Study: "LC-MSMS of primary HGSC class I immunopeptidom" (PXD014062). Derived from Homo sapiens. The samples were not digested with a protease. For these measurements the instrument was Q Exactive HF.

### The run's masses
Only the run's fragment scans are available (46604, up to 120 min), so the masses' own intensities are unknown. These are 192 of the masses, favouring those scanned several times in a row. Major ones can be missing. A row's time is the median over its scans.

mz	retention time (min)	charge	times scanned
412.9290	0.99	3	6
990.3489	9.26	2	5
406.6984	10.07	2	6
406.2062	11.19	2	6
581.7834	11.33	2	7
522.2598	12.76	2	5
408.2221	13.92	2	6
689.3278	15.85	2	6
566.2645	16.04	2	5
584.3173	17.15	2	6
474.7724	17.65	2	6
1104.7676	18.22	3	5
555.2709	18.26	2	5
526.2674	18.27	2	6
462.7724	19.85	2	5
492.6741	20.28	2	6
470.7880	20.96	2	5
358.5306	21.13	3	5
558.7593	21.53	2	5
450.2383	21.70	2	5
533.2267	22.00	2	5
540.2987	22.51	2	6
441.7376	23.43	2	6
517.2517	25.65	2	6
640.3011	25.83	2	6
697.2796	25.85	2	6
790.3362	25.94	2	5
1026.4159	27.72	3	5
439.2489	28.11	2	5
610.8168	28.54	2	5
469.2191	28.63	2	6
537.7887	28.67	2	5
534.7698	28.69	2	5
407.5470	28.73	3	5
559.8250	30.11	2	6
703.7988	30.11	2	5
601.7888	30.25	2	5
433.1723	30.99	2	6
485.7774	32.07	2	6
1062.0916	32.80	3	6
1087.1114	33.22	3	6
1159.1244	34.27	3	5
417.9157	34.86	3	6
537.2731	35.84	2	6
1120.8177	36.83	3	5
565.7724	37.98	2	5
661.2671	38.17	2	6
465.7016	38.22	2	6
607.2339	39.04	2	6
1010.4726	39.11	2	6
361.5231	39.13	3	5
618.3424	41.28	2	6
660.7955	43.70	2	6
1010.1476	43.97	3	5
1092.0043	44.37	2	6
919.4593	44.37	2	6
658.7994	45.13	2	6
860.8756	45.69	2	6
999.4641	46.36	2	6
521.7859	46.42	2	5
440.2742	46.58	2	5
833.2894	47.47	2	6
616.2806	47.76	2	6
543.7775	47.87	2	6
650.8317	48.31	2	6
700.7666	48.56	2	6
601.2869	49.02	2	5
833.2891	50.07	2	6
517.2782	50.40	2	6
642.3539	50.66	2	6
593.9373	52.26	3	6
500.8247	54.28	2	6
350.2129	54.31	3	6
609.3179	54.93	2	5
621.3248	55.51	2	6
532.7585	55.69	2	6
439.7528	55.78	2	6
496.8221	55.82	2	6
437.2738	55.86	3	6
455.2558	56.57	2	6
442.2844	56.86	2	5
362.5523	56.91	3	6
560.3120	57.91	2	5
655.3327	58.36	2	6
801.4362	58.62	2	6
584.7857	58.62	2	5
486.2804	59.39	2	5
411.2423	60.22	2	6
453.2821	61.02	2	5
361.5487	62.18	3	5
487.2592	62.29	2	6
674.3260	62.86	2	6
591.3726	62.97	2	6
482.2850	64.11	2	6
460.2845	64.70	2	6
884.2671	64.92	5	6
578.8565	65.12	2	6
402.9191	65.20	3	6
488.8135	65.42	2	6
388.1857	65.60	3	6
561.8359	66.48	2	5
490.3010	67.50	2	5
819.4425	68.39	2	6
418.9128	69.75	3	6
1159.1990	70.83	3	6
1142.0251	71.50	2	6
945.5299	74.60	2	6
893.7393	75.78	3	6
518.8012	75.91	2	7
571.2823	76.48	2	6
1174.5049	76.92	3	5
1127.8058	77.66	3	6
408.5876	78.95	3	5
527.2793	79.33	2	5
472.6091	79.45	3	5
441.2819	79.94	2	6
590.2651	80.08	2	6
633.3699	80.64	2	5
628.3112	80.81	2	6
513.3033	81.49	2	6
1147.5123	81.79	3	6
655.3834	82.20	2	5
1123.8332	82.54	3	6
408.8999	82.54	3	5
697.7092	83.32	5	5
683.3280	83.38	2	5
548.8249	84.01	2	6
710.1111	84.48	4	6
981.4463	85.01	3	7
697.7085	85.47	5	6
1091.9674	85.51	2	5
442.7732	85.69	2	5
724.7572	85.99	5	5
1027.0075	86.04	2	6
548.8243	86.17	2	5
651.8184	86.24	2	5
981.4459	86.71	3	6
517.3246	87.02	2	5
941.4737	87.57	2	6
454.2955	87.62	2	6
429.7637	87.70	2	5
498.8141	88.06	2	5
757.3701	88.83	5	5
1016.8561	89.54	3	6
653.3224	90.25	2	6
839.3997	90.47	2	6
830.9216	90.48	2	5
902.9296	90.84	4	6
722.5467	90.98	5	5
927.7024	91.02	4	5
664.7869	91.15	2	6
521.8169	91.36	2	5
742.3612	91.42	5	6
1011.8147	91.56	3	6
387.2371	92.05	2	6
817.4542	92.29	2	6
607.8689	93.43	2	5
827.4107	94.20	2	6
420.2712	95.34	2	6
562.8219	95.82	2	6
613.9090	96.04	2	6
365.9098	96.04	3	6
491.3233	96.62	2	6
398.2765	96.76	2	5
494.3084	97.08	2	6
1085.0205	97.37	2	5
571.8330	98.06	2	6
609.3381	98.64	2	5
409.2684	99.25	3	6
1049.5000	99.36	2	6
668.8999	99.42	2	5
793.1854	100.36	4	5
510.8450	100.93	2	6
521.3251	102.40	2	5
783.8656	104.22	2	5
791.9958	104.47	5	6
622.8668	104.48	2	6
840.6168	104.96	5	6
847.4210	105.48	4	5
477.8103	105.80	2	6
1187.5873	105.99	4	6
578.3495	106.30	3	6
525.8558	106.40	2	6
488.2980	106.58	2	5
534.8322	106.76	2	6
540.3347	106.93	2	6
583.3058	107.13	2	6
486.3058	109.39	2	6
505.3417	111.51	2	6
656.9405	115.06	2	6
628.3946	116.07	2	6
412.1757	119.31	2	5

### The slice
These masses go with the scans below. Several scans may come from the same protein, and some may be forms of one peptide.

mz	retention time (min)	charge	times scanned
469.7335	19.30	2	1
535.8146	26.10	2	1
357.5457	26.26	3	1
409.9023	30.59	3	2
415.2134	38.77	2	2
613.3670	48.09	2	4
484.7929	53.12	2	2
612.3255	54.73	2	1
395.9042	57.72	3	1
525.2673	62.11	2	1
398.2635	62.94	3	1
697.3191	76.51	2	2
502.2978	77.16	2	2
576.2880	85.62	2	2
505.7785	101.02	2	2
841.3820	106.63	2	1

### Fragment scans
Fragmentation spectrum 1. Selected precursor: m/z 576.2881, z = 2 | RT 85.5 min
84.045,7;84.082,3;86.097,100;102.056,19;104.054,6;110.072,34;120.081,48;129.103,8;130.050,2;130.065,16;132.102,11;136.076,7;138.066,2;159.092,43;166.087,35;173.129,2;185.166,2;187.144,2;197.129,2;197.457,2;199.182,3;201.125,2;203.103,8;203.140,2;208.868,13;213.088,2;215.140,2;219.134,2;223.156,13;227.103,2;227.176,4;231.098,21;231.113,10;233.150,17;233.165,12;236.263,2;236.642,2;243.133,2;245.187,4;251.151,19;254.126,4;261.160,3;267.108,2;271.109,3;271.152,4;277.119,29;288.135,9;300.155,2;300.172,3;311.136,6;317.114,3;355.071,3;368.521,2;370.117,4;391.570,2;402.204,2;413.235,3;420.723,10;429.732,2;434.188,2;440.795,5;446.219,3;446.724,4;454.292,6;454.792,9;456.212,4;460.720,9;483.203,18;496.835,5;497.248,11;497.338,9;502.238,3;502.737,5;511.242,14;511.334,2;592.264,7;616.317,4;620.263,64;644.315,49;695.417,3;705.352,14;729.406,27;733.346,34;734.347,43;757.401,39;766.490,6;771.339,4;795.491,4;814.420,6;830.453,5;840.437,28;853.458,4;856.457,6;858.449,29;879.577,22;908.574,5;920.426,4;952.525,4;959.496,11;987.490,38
Annotation:
m/z 132.10: y1 +L
m/z 233.15: y2 +T
m/z 251.15: b2 +HL
m/z 483.20: b4 +CE
m/z 620.26: b5 +H
m/z 733.35: b6 +I
m/z 215.14: y2-H2O
m/z 223.16: a2
m/z 592.26: a5
m/z 705.35: a6
m/z 370.12: internal CEH
m/z 84.05: imm(E-H2O)
m/z 86.10: imm(L/I)
m/z 102.06: imm(E)
m/z 110.07: imm(H)
m/z 159.09: imm(W)
Likeliest peptide: HLCEHIWTL
Estimated confidence: 95%

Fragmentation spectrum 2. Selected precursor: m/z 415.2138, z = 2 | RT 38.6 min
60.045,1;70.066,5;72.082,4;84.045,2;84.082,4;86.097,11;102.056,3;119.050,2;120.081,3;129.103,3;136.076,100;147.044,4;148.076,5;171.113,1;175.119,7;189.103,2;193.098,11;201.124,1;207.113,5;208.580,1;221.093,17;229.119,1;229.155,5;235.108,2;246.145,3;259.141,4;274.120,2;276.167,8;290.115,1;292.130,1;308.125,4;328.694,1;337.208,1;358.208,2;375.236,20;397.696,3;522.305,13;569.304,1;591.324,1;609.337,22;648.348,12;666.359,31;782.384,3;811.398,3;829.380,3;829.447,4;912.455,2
Annotation: -
Likeliest peptide: none found

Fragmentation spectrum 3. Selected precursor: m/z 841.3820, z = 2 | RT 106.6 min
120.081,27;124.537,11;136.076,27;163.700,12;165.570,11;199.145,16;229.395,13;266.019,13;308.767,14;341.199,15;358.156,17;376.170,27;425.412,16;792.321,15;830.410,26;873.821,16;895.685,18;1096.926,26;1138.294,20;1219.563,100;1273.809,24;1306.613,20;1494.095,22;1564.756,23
Annotation: -
Likeliest peptide: no reliable match

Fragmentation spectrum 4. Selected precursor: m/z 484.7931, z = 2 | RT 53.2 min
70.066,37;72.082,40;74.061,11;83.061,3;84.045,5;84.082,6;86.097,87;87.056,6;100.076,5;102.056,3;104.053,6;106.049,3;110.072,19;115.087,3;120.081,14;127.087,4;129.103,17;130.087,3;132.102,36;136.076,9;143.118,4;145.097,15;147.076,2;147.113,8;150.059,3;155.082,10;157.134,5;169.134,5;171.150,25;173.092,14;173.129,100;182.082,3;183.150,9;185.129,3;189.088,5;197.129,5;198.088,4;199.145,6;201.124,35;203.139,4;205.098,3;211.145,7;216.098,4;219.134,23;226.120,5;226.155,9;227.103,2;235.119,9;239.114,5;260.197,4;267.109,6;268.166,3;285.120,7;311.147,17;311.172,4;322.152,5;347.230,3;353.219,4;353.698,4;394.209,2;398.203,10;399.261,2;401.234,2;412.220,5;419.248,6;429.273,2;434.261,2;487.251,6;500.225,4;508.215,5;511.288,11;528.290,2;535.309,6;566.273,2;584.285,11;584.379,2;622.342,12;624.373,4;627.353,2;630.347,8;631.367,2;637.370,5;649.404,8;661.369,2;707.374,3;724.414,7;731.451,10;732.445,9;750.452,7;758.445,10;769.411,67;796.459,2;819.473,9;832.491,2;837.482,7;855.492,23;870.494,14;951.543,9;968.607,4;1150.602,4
Annotation:
m/z 132.10: y1 +L
m/z 219.13: y2 +S
m/z 630.35: y6
m/z 758.45: y7 +K
m/z 855.49: y8 +P
m/z 211.15: b2 +LP
m/z 649.40: b6
m/z 750.45: b7 +T
m/z 837.48: b8 +S
m/z 419.25: b8(2+)
m/z 201.12: y2-H2O
m/z 732.45: b7-H2O
m/z 819.47: b8-H2O
m/z 183.15: a2
m/z 311.17: internal PVN
m/z 412.22: internal PVNT
m/z 637.37: internal PKPVNT
m/z 70.07: imm(P)
m/z 72.08: imm(V)
m/z 74.06: imm(T)
m/z 84.08: imm(K-NH3)
m/z 86.10: imm(L/I)
m/z 87.06: imm(N)
Likeliest peptide: LPKPVNTSL
Estimated confidence: 99%

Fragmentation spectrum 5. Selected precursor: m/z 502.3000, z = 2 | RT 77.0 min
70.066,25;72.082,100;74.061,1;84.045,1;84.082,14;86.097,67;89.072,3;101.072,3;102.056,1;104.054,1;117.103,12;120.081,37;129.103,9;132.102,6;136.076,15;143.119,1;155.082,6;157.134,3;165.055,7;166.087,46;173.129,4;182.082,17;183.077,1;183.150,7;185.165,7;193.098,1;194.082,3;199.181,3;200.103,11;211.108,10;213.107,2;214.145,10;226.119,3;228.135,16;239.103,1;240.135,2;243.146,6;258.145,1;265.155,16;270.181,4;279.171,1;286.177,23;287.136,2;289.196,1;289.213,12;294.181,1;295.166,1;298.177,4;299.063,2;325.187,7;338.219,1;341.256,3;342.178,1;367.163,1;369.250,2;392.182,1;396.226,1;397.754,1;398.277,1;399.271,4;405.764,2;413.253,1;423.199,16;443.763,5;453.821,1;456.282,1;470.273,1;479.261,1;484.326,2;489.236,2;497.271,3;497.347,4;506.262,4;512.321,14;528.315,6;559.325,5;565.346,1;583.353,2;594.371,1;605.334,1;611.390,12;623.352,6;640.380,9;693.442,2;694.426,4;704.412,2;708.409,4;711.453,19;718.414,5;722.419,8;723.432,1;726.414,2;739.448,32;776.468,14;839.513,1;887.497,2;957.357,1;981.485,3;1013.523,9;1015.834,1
Annotation:
m/z 166.09: y1 +F
m/z 265.16: y2 +V
m/z 776.47: y7
m/z 228.14: b2 +VQ
m/z 342.18: b3 +N
m/z 470.27: b4 +K
m/z 583.35: b5 +L
m/z 640.38: b6 +G
m/z 739.45: b7 +V
m/z 887.50: y8-NH3
m/z 211.11: b2-NH3
m/z 565.35: b5-H2O
m/z 623.35: b6-NH3
m/z 722.42: b7-NH3
m/z 711.45: a7
m/z 243.15: internal NK
m/z 270.18: internal LGV
m/z 369.25: internal LGVV
m/z 398.28: internal KLGV
m/z 413.25: internal NKLG
m/z 72.08: imm(V)
m/z 84.05: imm(Q-NH3)
m/z 84.08: imm(K-NH3)
m/z 86.10: imm(L/I)
m/z 101.07: imm(Q)
m/z 120.08: imm(F)
Likeliest peptide: VQNKLGVVF
Estimated confidence: 99%

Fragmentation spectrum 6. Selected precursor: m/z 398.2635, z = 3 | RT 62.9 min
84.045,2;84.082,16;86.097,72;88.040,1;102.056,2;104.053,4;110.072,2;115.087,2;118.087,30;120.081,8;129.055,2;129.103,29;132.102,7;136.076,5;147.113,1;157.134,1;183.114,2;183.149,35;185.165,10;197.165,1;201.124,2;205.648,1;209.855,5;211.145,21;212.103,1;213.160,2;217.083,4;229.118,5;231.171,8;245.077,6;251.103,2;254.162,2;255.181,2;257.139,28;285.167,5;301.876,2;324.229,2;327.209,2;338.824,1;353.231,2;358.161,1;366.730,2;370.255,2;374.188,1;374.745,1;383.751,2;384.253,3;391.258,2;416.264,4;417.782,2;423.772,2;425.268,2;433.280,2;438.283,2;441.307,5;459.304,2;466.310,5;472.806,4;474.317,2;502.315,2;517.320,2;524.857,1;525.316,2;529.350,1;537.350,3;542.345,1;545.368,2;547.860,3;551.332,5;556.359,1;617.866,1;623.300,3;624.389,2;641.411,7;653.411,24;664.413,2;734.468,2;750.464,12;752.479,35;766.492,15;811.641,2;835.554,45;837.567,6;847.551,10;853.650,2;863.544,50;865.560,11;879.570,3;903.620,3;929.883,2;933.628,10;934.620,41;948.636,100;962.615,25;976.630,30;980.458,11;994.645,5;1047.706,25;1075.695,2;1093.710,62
Annotation:
m/z 118.09: y1 +V
m/z 231.17: y2 +I
m/z 441.31: y4 +PI
m/z 1093.71: y10
m/z 353.23: b3 +VPR
m/z 466.31: b4 +I
m/z 537.35: b5 +A
m/z 624.39: b6 +S
m/z 752.48: b7 +K
m/z 425.27: b8(2+) +P
m/z 962.62: b9 +I
m/z 1075.70: b10 +I
m/z 213.16: y2-H2O
m/z 734.47: b7-H2O
m/z 416.26: b8-H2O(2+)
m/z 472.81: b9-H2O(2+)
m/z 529.35: b10-H2O(2+)
m/z 934.62: a9
m/z 1047.71: a10
m/z 324.23: internal PII
m/z 438.28: internal PRIA
m/z 525.32: internal PRIAS
m/z 653.41: internal PRIASK
m/z 84.08: imm(K-NH3)
m/z 86.10: imm(L/I)
Likeliest peptide: VPRIASKPIIV
Estimated confidence: 99%

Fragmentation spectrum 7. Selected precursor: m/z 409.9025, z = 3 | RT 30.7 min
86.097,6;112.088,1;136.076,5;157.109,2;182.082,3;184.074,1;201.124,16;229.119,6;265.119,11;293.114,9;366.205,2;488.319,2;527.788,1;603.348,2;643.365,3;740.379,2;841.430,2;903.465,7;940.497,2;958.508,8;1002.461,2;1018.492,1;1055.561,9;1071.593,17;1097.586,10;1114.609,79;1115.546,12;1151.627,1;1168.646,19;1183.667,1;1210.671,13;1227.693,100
Annotation:
m/z 488.32: y4
m/z 603.35: y5 +D
m/z 1071.59: y10
m/z 740.38: b7
m/z 841.43: b8 +T
m/z 940.50: b9 +V
m/z 527.79: y10-NH3(2+)
m/z 1227.69: precursor
m/z 86.10: imm(L/I)
m/z 112.09: imm(R-NH3)
Likeliest peptide: RPAGSRDTVRL
Estimated confidence: 90%

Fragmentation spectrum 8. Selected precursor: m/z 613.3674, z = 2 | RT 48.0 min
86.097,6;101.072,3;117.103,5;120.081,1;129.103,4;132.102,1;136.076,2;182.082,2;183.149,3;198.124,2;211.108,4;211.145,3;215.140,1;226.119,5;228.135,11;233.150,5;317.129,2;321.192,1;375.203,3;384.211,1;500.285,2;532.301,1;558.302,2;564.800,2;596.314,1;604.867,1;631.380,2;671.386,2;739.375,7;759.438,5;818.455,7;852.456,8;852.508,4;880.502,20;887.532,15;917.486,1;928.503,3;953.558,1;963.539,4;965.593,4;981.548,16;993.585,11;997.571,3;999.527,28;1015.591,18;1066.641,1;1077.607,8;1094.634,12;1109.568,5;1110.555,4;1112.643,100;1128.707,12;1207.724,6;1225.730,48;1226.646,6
Annotation:
m/z 132.10: y1 +L
m/z 233.15: y2 +T
m/z 631.38: y5 +REI
m/z 759.44: y6 +Q
m/z 887.53: y7 +K
m/z 1015.59: y8 +Q
m/z 1112.64: y9 +P
m/z 211.15: b2 +IP
m/z 880.50: b7
m/z 993.59: b8 +I
m/z 1094.63: b9 +T
m/z 215.14: y2-H2O
m/z 321.19: b3-H2O
m/z 1077.61: b9-NH3
m/z 183.15: a2
m/z 852.51: a7
m/z 965.59: a8
m/z 1066.64: a9
m/z 1225.73: precursor
m/z 198.12: internal PQ-CO
m/z 226.12: internal PQ
m/z 500.29: internal REIT
m/z 86.10: imm(L/I)
m/z 101.07: imm(Q)
Likeliest peptide: IPQKQREITL
Estimated confidence: 99%

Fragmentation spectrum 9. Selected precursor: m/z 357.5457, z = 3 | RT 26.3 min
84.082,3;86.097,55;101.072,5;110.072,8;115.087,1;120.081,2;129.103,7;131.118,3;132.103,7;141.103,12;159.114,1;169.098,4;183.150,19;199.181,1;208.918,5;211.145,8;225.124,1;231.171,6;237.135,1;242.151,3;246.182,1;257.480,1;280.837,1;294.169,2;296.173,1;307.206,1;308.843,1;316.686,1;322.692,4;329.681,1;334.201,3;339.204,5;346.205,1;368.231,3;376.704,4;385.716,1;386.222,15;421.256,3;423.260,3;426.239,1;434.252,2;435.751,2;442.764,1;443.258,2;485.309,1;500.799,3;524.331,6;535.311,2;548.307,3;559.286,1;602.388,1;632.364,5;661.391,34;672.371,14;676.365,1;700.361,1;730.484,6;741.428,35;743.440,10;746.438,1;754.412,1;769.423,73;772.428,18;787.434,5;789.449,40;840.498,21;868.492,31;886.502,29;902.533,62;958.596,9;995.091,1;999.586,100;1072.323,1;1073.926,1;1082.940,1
Annotation:
m/z 132.10: y1 +L
m/z 231.17: y2 +V
m/z 368.23: y3 +H
m/z 524.33: y4 +R
m/z 661.39: y5 +H
m/z 789.45: y6 +Q
m/z 902.53: y7 +L
m/z 999.59: y8 +P
m/z 169.10: b2 +AP
m/z 772.43: y6-NH3
m/z 443.26: y7-NH3(2+)
m/z 141.10: a2
m/z 183.15: internal PL-CO
m/z 211.15: internal PL
m/z 237.14: internal HV
m/z 242.15: internal LQ
m/z 294.17: internal HR
m/z 339.20: internal PLQ
m/z 535.31: internal LQHR
m/z 559.29: internal QHRH
m/z 632.36: internal PLQHR
m/z 769.42: internal PLQHRH
m/z 86.10: imm(L/I)
m/z 101.07: imm(Q)
m/z 110.07: imm(H)
Likeliest peptide: APLQHRHVL
Estimated confidence: 99%

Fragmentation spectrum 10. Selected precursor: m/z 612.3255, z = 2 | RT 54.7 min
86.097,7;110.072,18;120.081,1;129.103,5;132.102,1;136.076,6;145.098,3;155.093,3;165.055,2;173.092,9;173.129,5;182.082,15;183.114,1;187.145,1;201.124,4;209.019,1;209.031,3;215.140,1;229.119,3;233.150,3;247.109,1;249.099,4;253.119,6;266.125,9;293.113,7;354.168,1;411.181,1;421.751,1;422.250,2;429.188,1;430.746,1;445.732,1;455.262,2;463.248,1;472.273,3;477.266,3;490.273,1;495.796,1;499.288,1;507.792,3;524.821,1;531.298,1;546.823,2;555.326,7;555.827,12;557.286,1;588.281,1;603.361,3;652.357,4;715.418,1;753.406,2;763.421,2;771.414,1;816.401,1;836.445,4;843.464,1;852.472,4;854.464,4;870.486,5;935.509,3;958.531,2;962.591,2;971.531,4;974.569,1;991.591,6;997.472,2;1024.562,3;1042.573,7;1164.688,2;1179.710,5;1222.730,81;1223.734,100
Annotation:
m/z 182.08: y1 +Y
m/z 253.12: y2 +A
m/z 354.17: y3 +T
m/z 958.53: y8
m/z 266.13: b2 +HQ
m/z 429.19: b3 +Y
m/z 557.29: b4 +K
m/z 771.41: b6 +LT
m/z 870.49: b7 +V
m/z 971.53: b8 +T
m/z 1042.57: b9 +A
m/z 249.10: b2-NH3
m/z 411.18: b3-H2O
m/z 652.36: b5-H2O
m/z 753.41: b6-H2O
m/z 852.47: b7-H2O
m/z 477.27: b8-H2O(2+)
m/z 1024.56: b9-H2O
m/z 86.10: imm(L/I)
m/z 110.07: imm(H)
m/z 136.08: imm(Y)
Likeliest peptide: HQYKLTVTAY
Estimated confidence: 99%

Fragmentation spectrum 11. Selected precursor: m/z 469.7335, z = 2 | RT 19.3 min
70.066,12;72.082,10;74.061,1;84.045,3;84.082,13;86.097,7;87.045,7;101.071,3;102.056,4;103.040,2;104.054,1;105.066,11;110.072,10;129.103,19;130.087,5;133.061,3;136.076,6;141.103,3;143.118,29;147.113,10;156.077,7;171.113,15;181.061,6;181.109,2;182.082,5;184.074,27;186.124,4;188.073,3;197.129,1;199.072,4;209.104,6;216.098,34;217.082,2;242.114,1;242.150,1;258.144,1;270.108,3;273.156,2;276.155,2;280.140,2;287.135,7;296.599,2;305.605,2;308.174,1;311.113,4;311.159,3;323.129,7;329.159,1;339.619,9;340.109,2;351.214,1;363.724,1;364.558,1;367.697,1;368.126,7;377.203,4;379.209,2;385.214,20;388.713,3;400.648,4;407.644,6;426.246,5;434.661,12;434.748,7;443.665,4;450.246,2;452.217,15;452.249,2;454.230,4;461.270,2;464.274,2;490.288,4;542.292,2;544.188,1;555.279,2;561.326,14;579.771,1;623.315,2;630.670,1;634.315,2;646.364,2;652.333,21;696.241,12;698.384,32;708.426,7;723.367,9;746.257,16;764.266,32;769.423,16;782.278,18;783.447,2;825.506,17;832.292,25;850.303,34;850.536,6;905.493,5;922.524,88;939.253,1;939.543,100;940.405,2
Annotation:
m/z 182.08: y1 +Y
m/z 454.23: y4 +SGK
m/z 555.28: y5 +T
m/z 652.33: y6 +P
m/z 723.37: y7 +A
m/z 216.10: b2 +SQ
m/z 287.14: b3 +A
m/z 634.32: y6-H2O
m/z 199.07: b2-NH3
m/z 270.11: b3-NH3
m/z 70.07: imm(P)
m/z 74.06: imm(T)
m/z 84.05: imm(Q-NH3)
m/z 84.08: imm(K-NH3)
m/z 101.07: imm(Q)
m/z 136.08: imm(Y)
Likeliest peptide: SQAPTSGKY
Estimated confidence: 90%

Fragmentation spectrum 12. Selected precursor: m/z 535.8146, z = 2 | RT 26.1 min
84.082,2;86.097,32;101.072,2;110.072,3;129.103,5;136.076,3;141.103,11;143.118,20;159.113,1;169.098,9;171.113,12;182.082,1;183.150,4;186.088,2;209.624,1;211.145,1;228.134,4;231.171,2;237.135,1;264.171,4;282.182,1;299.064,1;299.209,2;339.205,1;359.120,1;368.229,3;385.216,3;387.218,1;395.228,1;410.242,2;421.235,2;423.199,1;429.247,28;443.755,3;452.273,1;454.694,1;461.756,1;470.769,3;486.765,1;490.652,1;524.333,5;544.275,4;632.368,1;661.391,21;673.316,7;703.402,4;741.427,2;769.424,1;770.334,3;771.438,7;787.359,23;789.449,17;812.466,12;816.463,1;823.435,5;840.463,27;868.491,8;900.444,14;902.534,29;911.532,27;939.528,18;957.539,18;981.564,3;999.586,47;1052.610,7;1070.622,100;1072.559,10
Same neutral mass as scan 9, in a different charge state and at about the same time. The peaks in common include that scan's b2, y2, y3, y4, y5, y6, y7 and y8.
Annotation:
m/z 231.17: y2 +VL
m/z 368.23: y3 +H
m/z 524.33: y4 +R
m/z 661.39: y5 +H
m/z 789.45: y6 +Q
m/z 395.23: y6(2+)
m/z 902.53: y7 +L
m/z 999.59: y8 +P
m/z 169.10: b2 +AP
m/z 282.18: b3 +L
m/z 410.24: b4 +Q
m/z 703.40: b6 +HR
m/z 840.46: b7 +H
m/z 939.53: b8 +V
m/z 264.17: b3-H2O
m/z 823.44: b7-NH3
m/z 461.76: b8-NH3(2+)
m/z 141.10: a2
m/z 812.47: a7
m/z 911.53: a8
m/z 1070.62: precursor
m/z 183.15: internal PL-CO
m/z 211.15: internal PL
m/z 237.14: internal HV
m/z 339.21: internal PLQ
m/z 632.37: internal PLQHR
m/z 769.42: internal PLQHRH
m/z 86.10: imm(L/I)
m/z 101.07: imm(Q)
m/z 110.07: imm(H)
Likeliest peptide: APLQHRHVL
Estimated confidence: 99%
Likely co-fragmented peptide: AVINEDPNAK, 2+, precursor 535.78. Ions: b2 171.11, y4 429.25, y5 544.28, y6 673.32, y7 787.36, y8 900.44

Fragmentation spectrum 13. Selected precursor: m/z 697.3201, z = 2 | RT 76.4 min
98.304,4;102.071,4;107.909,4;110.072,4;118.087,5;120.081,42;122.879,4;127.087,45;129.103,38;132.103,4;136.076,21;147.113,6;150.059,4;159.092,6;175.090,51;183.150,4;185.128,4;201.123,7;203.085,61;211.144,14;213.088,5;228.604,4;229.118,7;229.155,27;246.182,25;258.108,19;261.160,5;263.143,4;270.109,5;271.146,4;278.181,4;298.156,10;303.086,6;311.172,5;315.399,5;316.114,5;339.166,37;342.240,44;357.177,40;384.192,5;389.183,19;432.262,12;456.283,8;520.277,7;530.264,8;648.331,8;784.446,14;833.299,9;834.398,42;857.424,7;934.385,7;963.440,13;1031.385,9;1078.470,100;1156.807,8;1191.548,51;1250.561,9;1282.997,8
Annotation:
m/z 118.09: y1 +V
m/z 246.18: y2 +K
m/z 432.26: y3 +W
m/z 648.33: y5 +TD
m/z 834.40: y7 +GE
m/z 963.44: y8 +E
m/z 1078.47: y9 +D
m/z 1191.55: y10 +I
m/z 203.09: b2 +AM
m/z 229.16: y2-NH3
m/z 530.26: y4-NH3
m/z 298.16: b3-H2O
m/z 175.09: a2
m/z 201.12: internal ID-CO
m/z 229.12: internal ID
m/z 316.11: internal EGE
m/z 159.09: imm(W)
Likeliest peptide: AMIDEGETDWKV
Estimated confidence: 99%

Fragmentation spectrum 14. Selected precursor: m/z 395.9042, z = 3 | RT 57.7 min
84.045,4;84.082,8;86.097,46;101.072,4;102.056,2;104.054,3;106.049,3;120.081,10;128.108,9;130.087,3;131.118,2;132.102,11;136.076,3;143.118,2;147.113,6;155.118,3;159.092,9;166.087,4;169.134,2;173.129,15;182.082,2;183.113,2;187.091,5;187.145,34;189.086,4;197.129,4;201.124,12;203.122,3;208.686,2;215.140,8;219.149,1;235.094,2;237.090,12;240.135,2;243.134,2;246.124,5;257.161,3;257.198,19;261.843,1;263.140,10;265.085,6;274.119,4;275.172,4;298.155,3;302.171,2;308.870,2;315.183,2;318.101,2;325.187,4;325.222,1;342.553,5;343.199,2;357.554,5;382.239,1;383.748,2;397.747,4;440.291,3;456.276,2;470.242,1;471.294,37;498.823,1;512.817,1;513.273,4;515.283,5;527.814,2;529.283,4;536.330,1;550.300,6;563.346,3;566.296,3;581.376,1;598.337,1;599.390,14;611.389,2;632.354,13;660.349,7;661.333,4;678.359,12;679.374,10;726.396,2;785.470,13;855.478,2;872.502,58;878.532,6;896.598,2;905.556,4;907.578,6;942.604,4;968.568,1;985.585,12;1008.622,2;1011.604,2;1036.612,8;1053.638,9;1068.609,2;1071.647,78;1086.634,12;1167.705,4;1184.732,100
Annotation:
m/z 147.11: y1 +K
m/z 275.17: y2 +Q
m/z 471.29: y4 +PV
m/z 599.39: y5 +K
m/z 785.47: y6 +W
m/z 872.50: y7 +S
m/z 985.59: y8 +L
m/z 1086.63: y9 +T
m/z 201.12: b2 +VT
m/z 456.28: b8(2+)
m/z 130.09: y1-NH3
m/z 257.16: y2-H2O
m/z 855.48: y7-NH3
m/z 968.57: y8-NH3
m/z 183.11: b2-H2O
m/z 173.13: a2
m/z 302.17: internal TLS
m/z 325.19: internal PVQ
m/z 325.22: internal KPV
m/z 84.05: imm(Q-NH3)
m/z 84.08: imm(K-NH3)
m/z 86.10: imm(L/I)
m/z 101.07: imm(Q)
m/z 159.09: imm(W)
Likeliest peptide: VTLSWKPVQK
Estimated confidence: 99%

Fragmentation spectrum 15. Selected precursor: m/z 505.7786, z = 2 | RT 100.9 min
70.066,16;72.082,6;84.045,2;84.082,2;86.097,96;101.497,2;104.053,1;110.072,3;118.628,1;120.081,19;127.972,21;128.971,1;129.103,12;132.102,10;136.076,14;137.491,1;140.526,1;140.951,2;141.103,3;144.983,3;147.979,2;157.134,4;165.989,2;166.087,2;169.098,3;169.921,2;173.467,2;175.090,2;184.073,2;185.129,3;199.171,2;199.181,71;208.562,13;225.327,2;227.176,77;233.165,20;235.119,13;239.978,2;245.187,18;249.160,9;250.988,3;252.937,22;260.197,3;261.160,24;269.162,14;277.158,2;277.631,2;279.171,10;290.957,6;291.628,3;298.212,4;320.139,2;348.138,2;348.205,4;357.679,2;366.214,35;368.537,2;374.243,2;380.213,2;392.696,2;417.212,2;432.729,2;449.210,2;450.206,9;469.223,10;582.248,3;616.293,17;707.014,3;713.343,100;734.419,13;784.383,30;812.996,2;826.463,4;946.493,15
Annotation:
m/z 132.10: y1 +L
m/z 269.16: y2 +H
m/z 366.21: y3 +P
m/z 469.22: y4 +C
m/z 616.29: y5 +F
m/z 713.34: y6 +P
m/z 784.38: y7 +A
m/z 392.70: y7(2+)
m/z 227.18: b2 +LL
m/z 298.21: b3 +A
m/z 348.21: y3-H2O
m/z 199.18: a2
m/z 141.10: internal AP-CO
m/z 157.13: internal LA-CO
m/z 169.10: internal AP
m/z 185.13: internal LA
m/z 235.12: internal PH
m/z 348.14: internal PFC
m/z 582.25: internal PFCPH
m/z 70.07: imm(P)
m/z 86.10: imm(L/I)
m/z 110.07: imm(H)
m/z 120.08: imm(F)
Likeliest peptide: LLAPFCPHL
Estimated confidence: 99%

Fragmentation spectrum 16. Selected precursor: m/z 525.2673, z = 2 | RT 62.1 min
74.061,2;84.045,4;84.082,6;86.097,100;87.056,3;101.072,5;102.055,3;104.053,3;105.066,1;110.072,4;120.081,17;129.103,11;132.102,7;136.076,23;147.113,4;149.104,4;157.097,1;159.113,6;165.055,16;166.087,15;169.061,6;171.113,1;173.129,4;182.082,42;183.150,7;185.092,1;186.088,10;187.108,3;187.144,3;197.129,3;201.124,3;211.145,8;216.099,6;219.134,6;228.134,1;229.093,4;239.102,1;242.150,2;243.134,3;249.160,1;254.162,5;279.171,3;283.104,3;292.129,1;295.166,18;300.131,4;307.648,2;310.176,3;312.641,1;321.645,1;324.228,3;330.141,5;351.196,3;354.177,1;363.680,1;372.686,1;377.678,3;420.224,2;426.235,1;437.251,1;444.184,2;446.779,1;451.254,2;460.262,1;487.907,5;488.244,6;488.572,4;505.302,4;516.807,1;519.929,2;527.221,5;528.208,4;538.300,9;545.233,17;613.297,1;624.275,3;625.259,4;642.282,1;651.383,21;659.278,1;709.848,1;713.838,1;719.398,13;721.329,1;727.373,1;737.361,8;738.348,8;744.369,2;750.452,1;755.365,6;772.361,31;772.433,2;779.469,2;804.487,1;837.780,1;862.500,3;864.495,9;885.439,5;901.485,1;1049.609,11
Annotation:
m/z 182.08: y1 +Y
m/z 295.17: y2 +L
m/z 505.30: y4 +PI
m/z 216.10: b2 +SQ
m/z 330.14: b3 +N
m/z 444.18: b4 +N
m/z 545.23: b5 +T
m/z 642.28: b6 +P
m/z 755.37: b7 +I
m/z 527.22: b5-H2O
m/z 528.21: b5-NH3
m/z 624.28: b6-H2O
m/z 625.26: b6-NH3
m/z 737.36: b7-H2O
m/z 738.35: b7-NH3
m/z 727.37: a7
m/z 183.15: internal PI-CO
m/z 211.15: internal PI
m/z 229.09: internal NN
m/z 324.23: internal PIL
m/z 426.24: internal NTPI
m/z 74.06: imm(T)
m/z 84.05: imm(Q-NH3)
m/z 86.10: imm(L/I)
m/z 87.06: imm(N)
m/z 101.07: imm(Q)
m/z 136.08: imm(Y)
Likeliest peptide: SQNNTPILY
Estimated confidence: 99%
Likely co-fragmented peptide: GQNVLTVRY, 2+, precursor 525.29. Ions: b2 186.09, b3 300.13, y3 437.25, y4 538.30, y5 651.38, y6 750.45, y7 864.50

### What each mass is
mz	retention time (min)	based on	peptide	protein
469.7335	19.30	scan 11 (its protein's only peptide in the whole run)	SQAPTSGKY	ZFPM2 (rests on one peptide)
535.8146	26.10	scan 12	APLQHRHVL	MIDN
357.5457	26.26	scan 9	APLQHRHVL	MIDN
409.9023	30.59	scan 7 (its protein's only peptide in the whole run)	RPAGSRDTVRL	ZBTB42 (rests on one peptide)
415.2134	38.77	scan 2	unknown	-
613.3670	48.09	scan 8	IPQKQREITL	DDX21
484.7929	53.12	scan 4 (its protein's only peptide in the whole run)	LPKPVNTSL	RPRD2 (rests on one peptide)
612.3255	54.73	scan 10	HQYKLTVTAY	CLSTN1
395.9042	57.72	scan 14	VTLSWKPVQK	API5
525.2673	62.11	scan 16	SQNNTPILY	SLFN5
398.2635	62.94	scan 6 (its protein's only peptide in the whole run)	VPRIASKPIIV	MTMR6 (rests on one peptide)
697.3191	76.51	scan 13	AMIDEGETDWKV	PPA1
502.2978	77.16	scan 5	VQNKLGVVF	INPPL1
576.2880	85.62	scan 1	HLCEHIWTL	LARS1
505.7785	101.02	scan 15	LLAPFCPHL	LARS1
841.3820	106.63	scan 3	unknown	-

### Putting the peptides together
- Scans 1 and 15: 2 peptides of Leucine--tRNA ligase, cytoplasmic (LARS1, Q9P2J5). These scans cover residues 858-873 of its 1176 residues.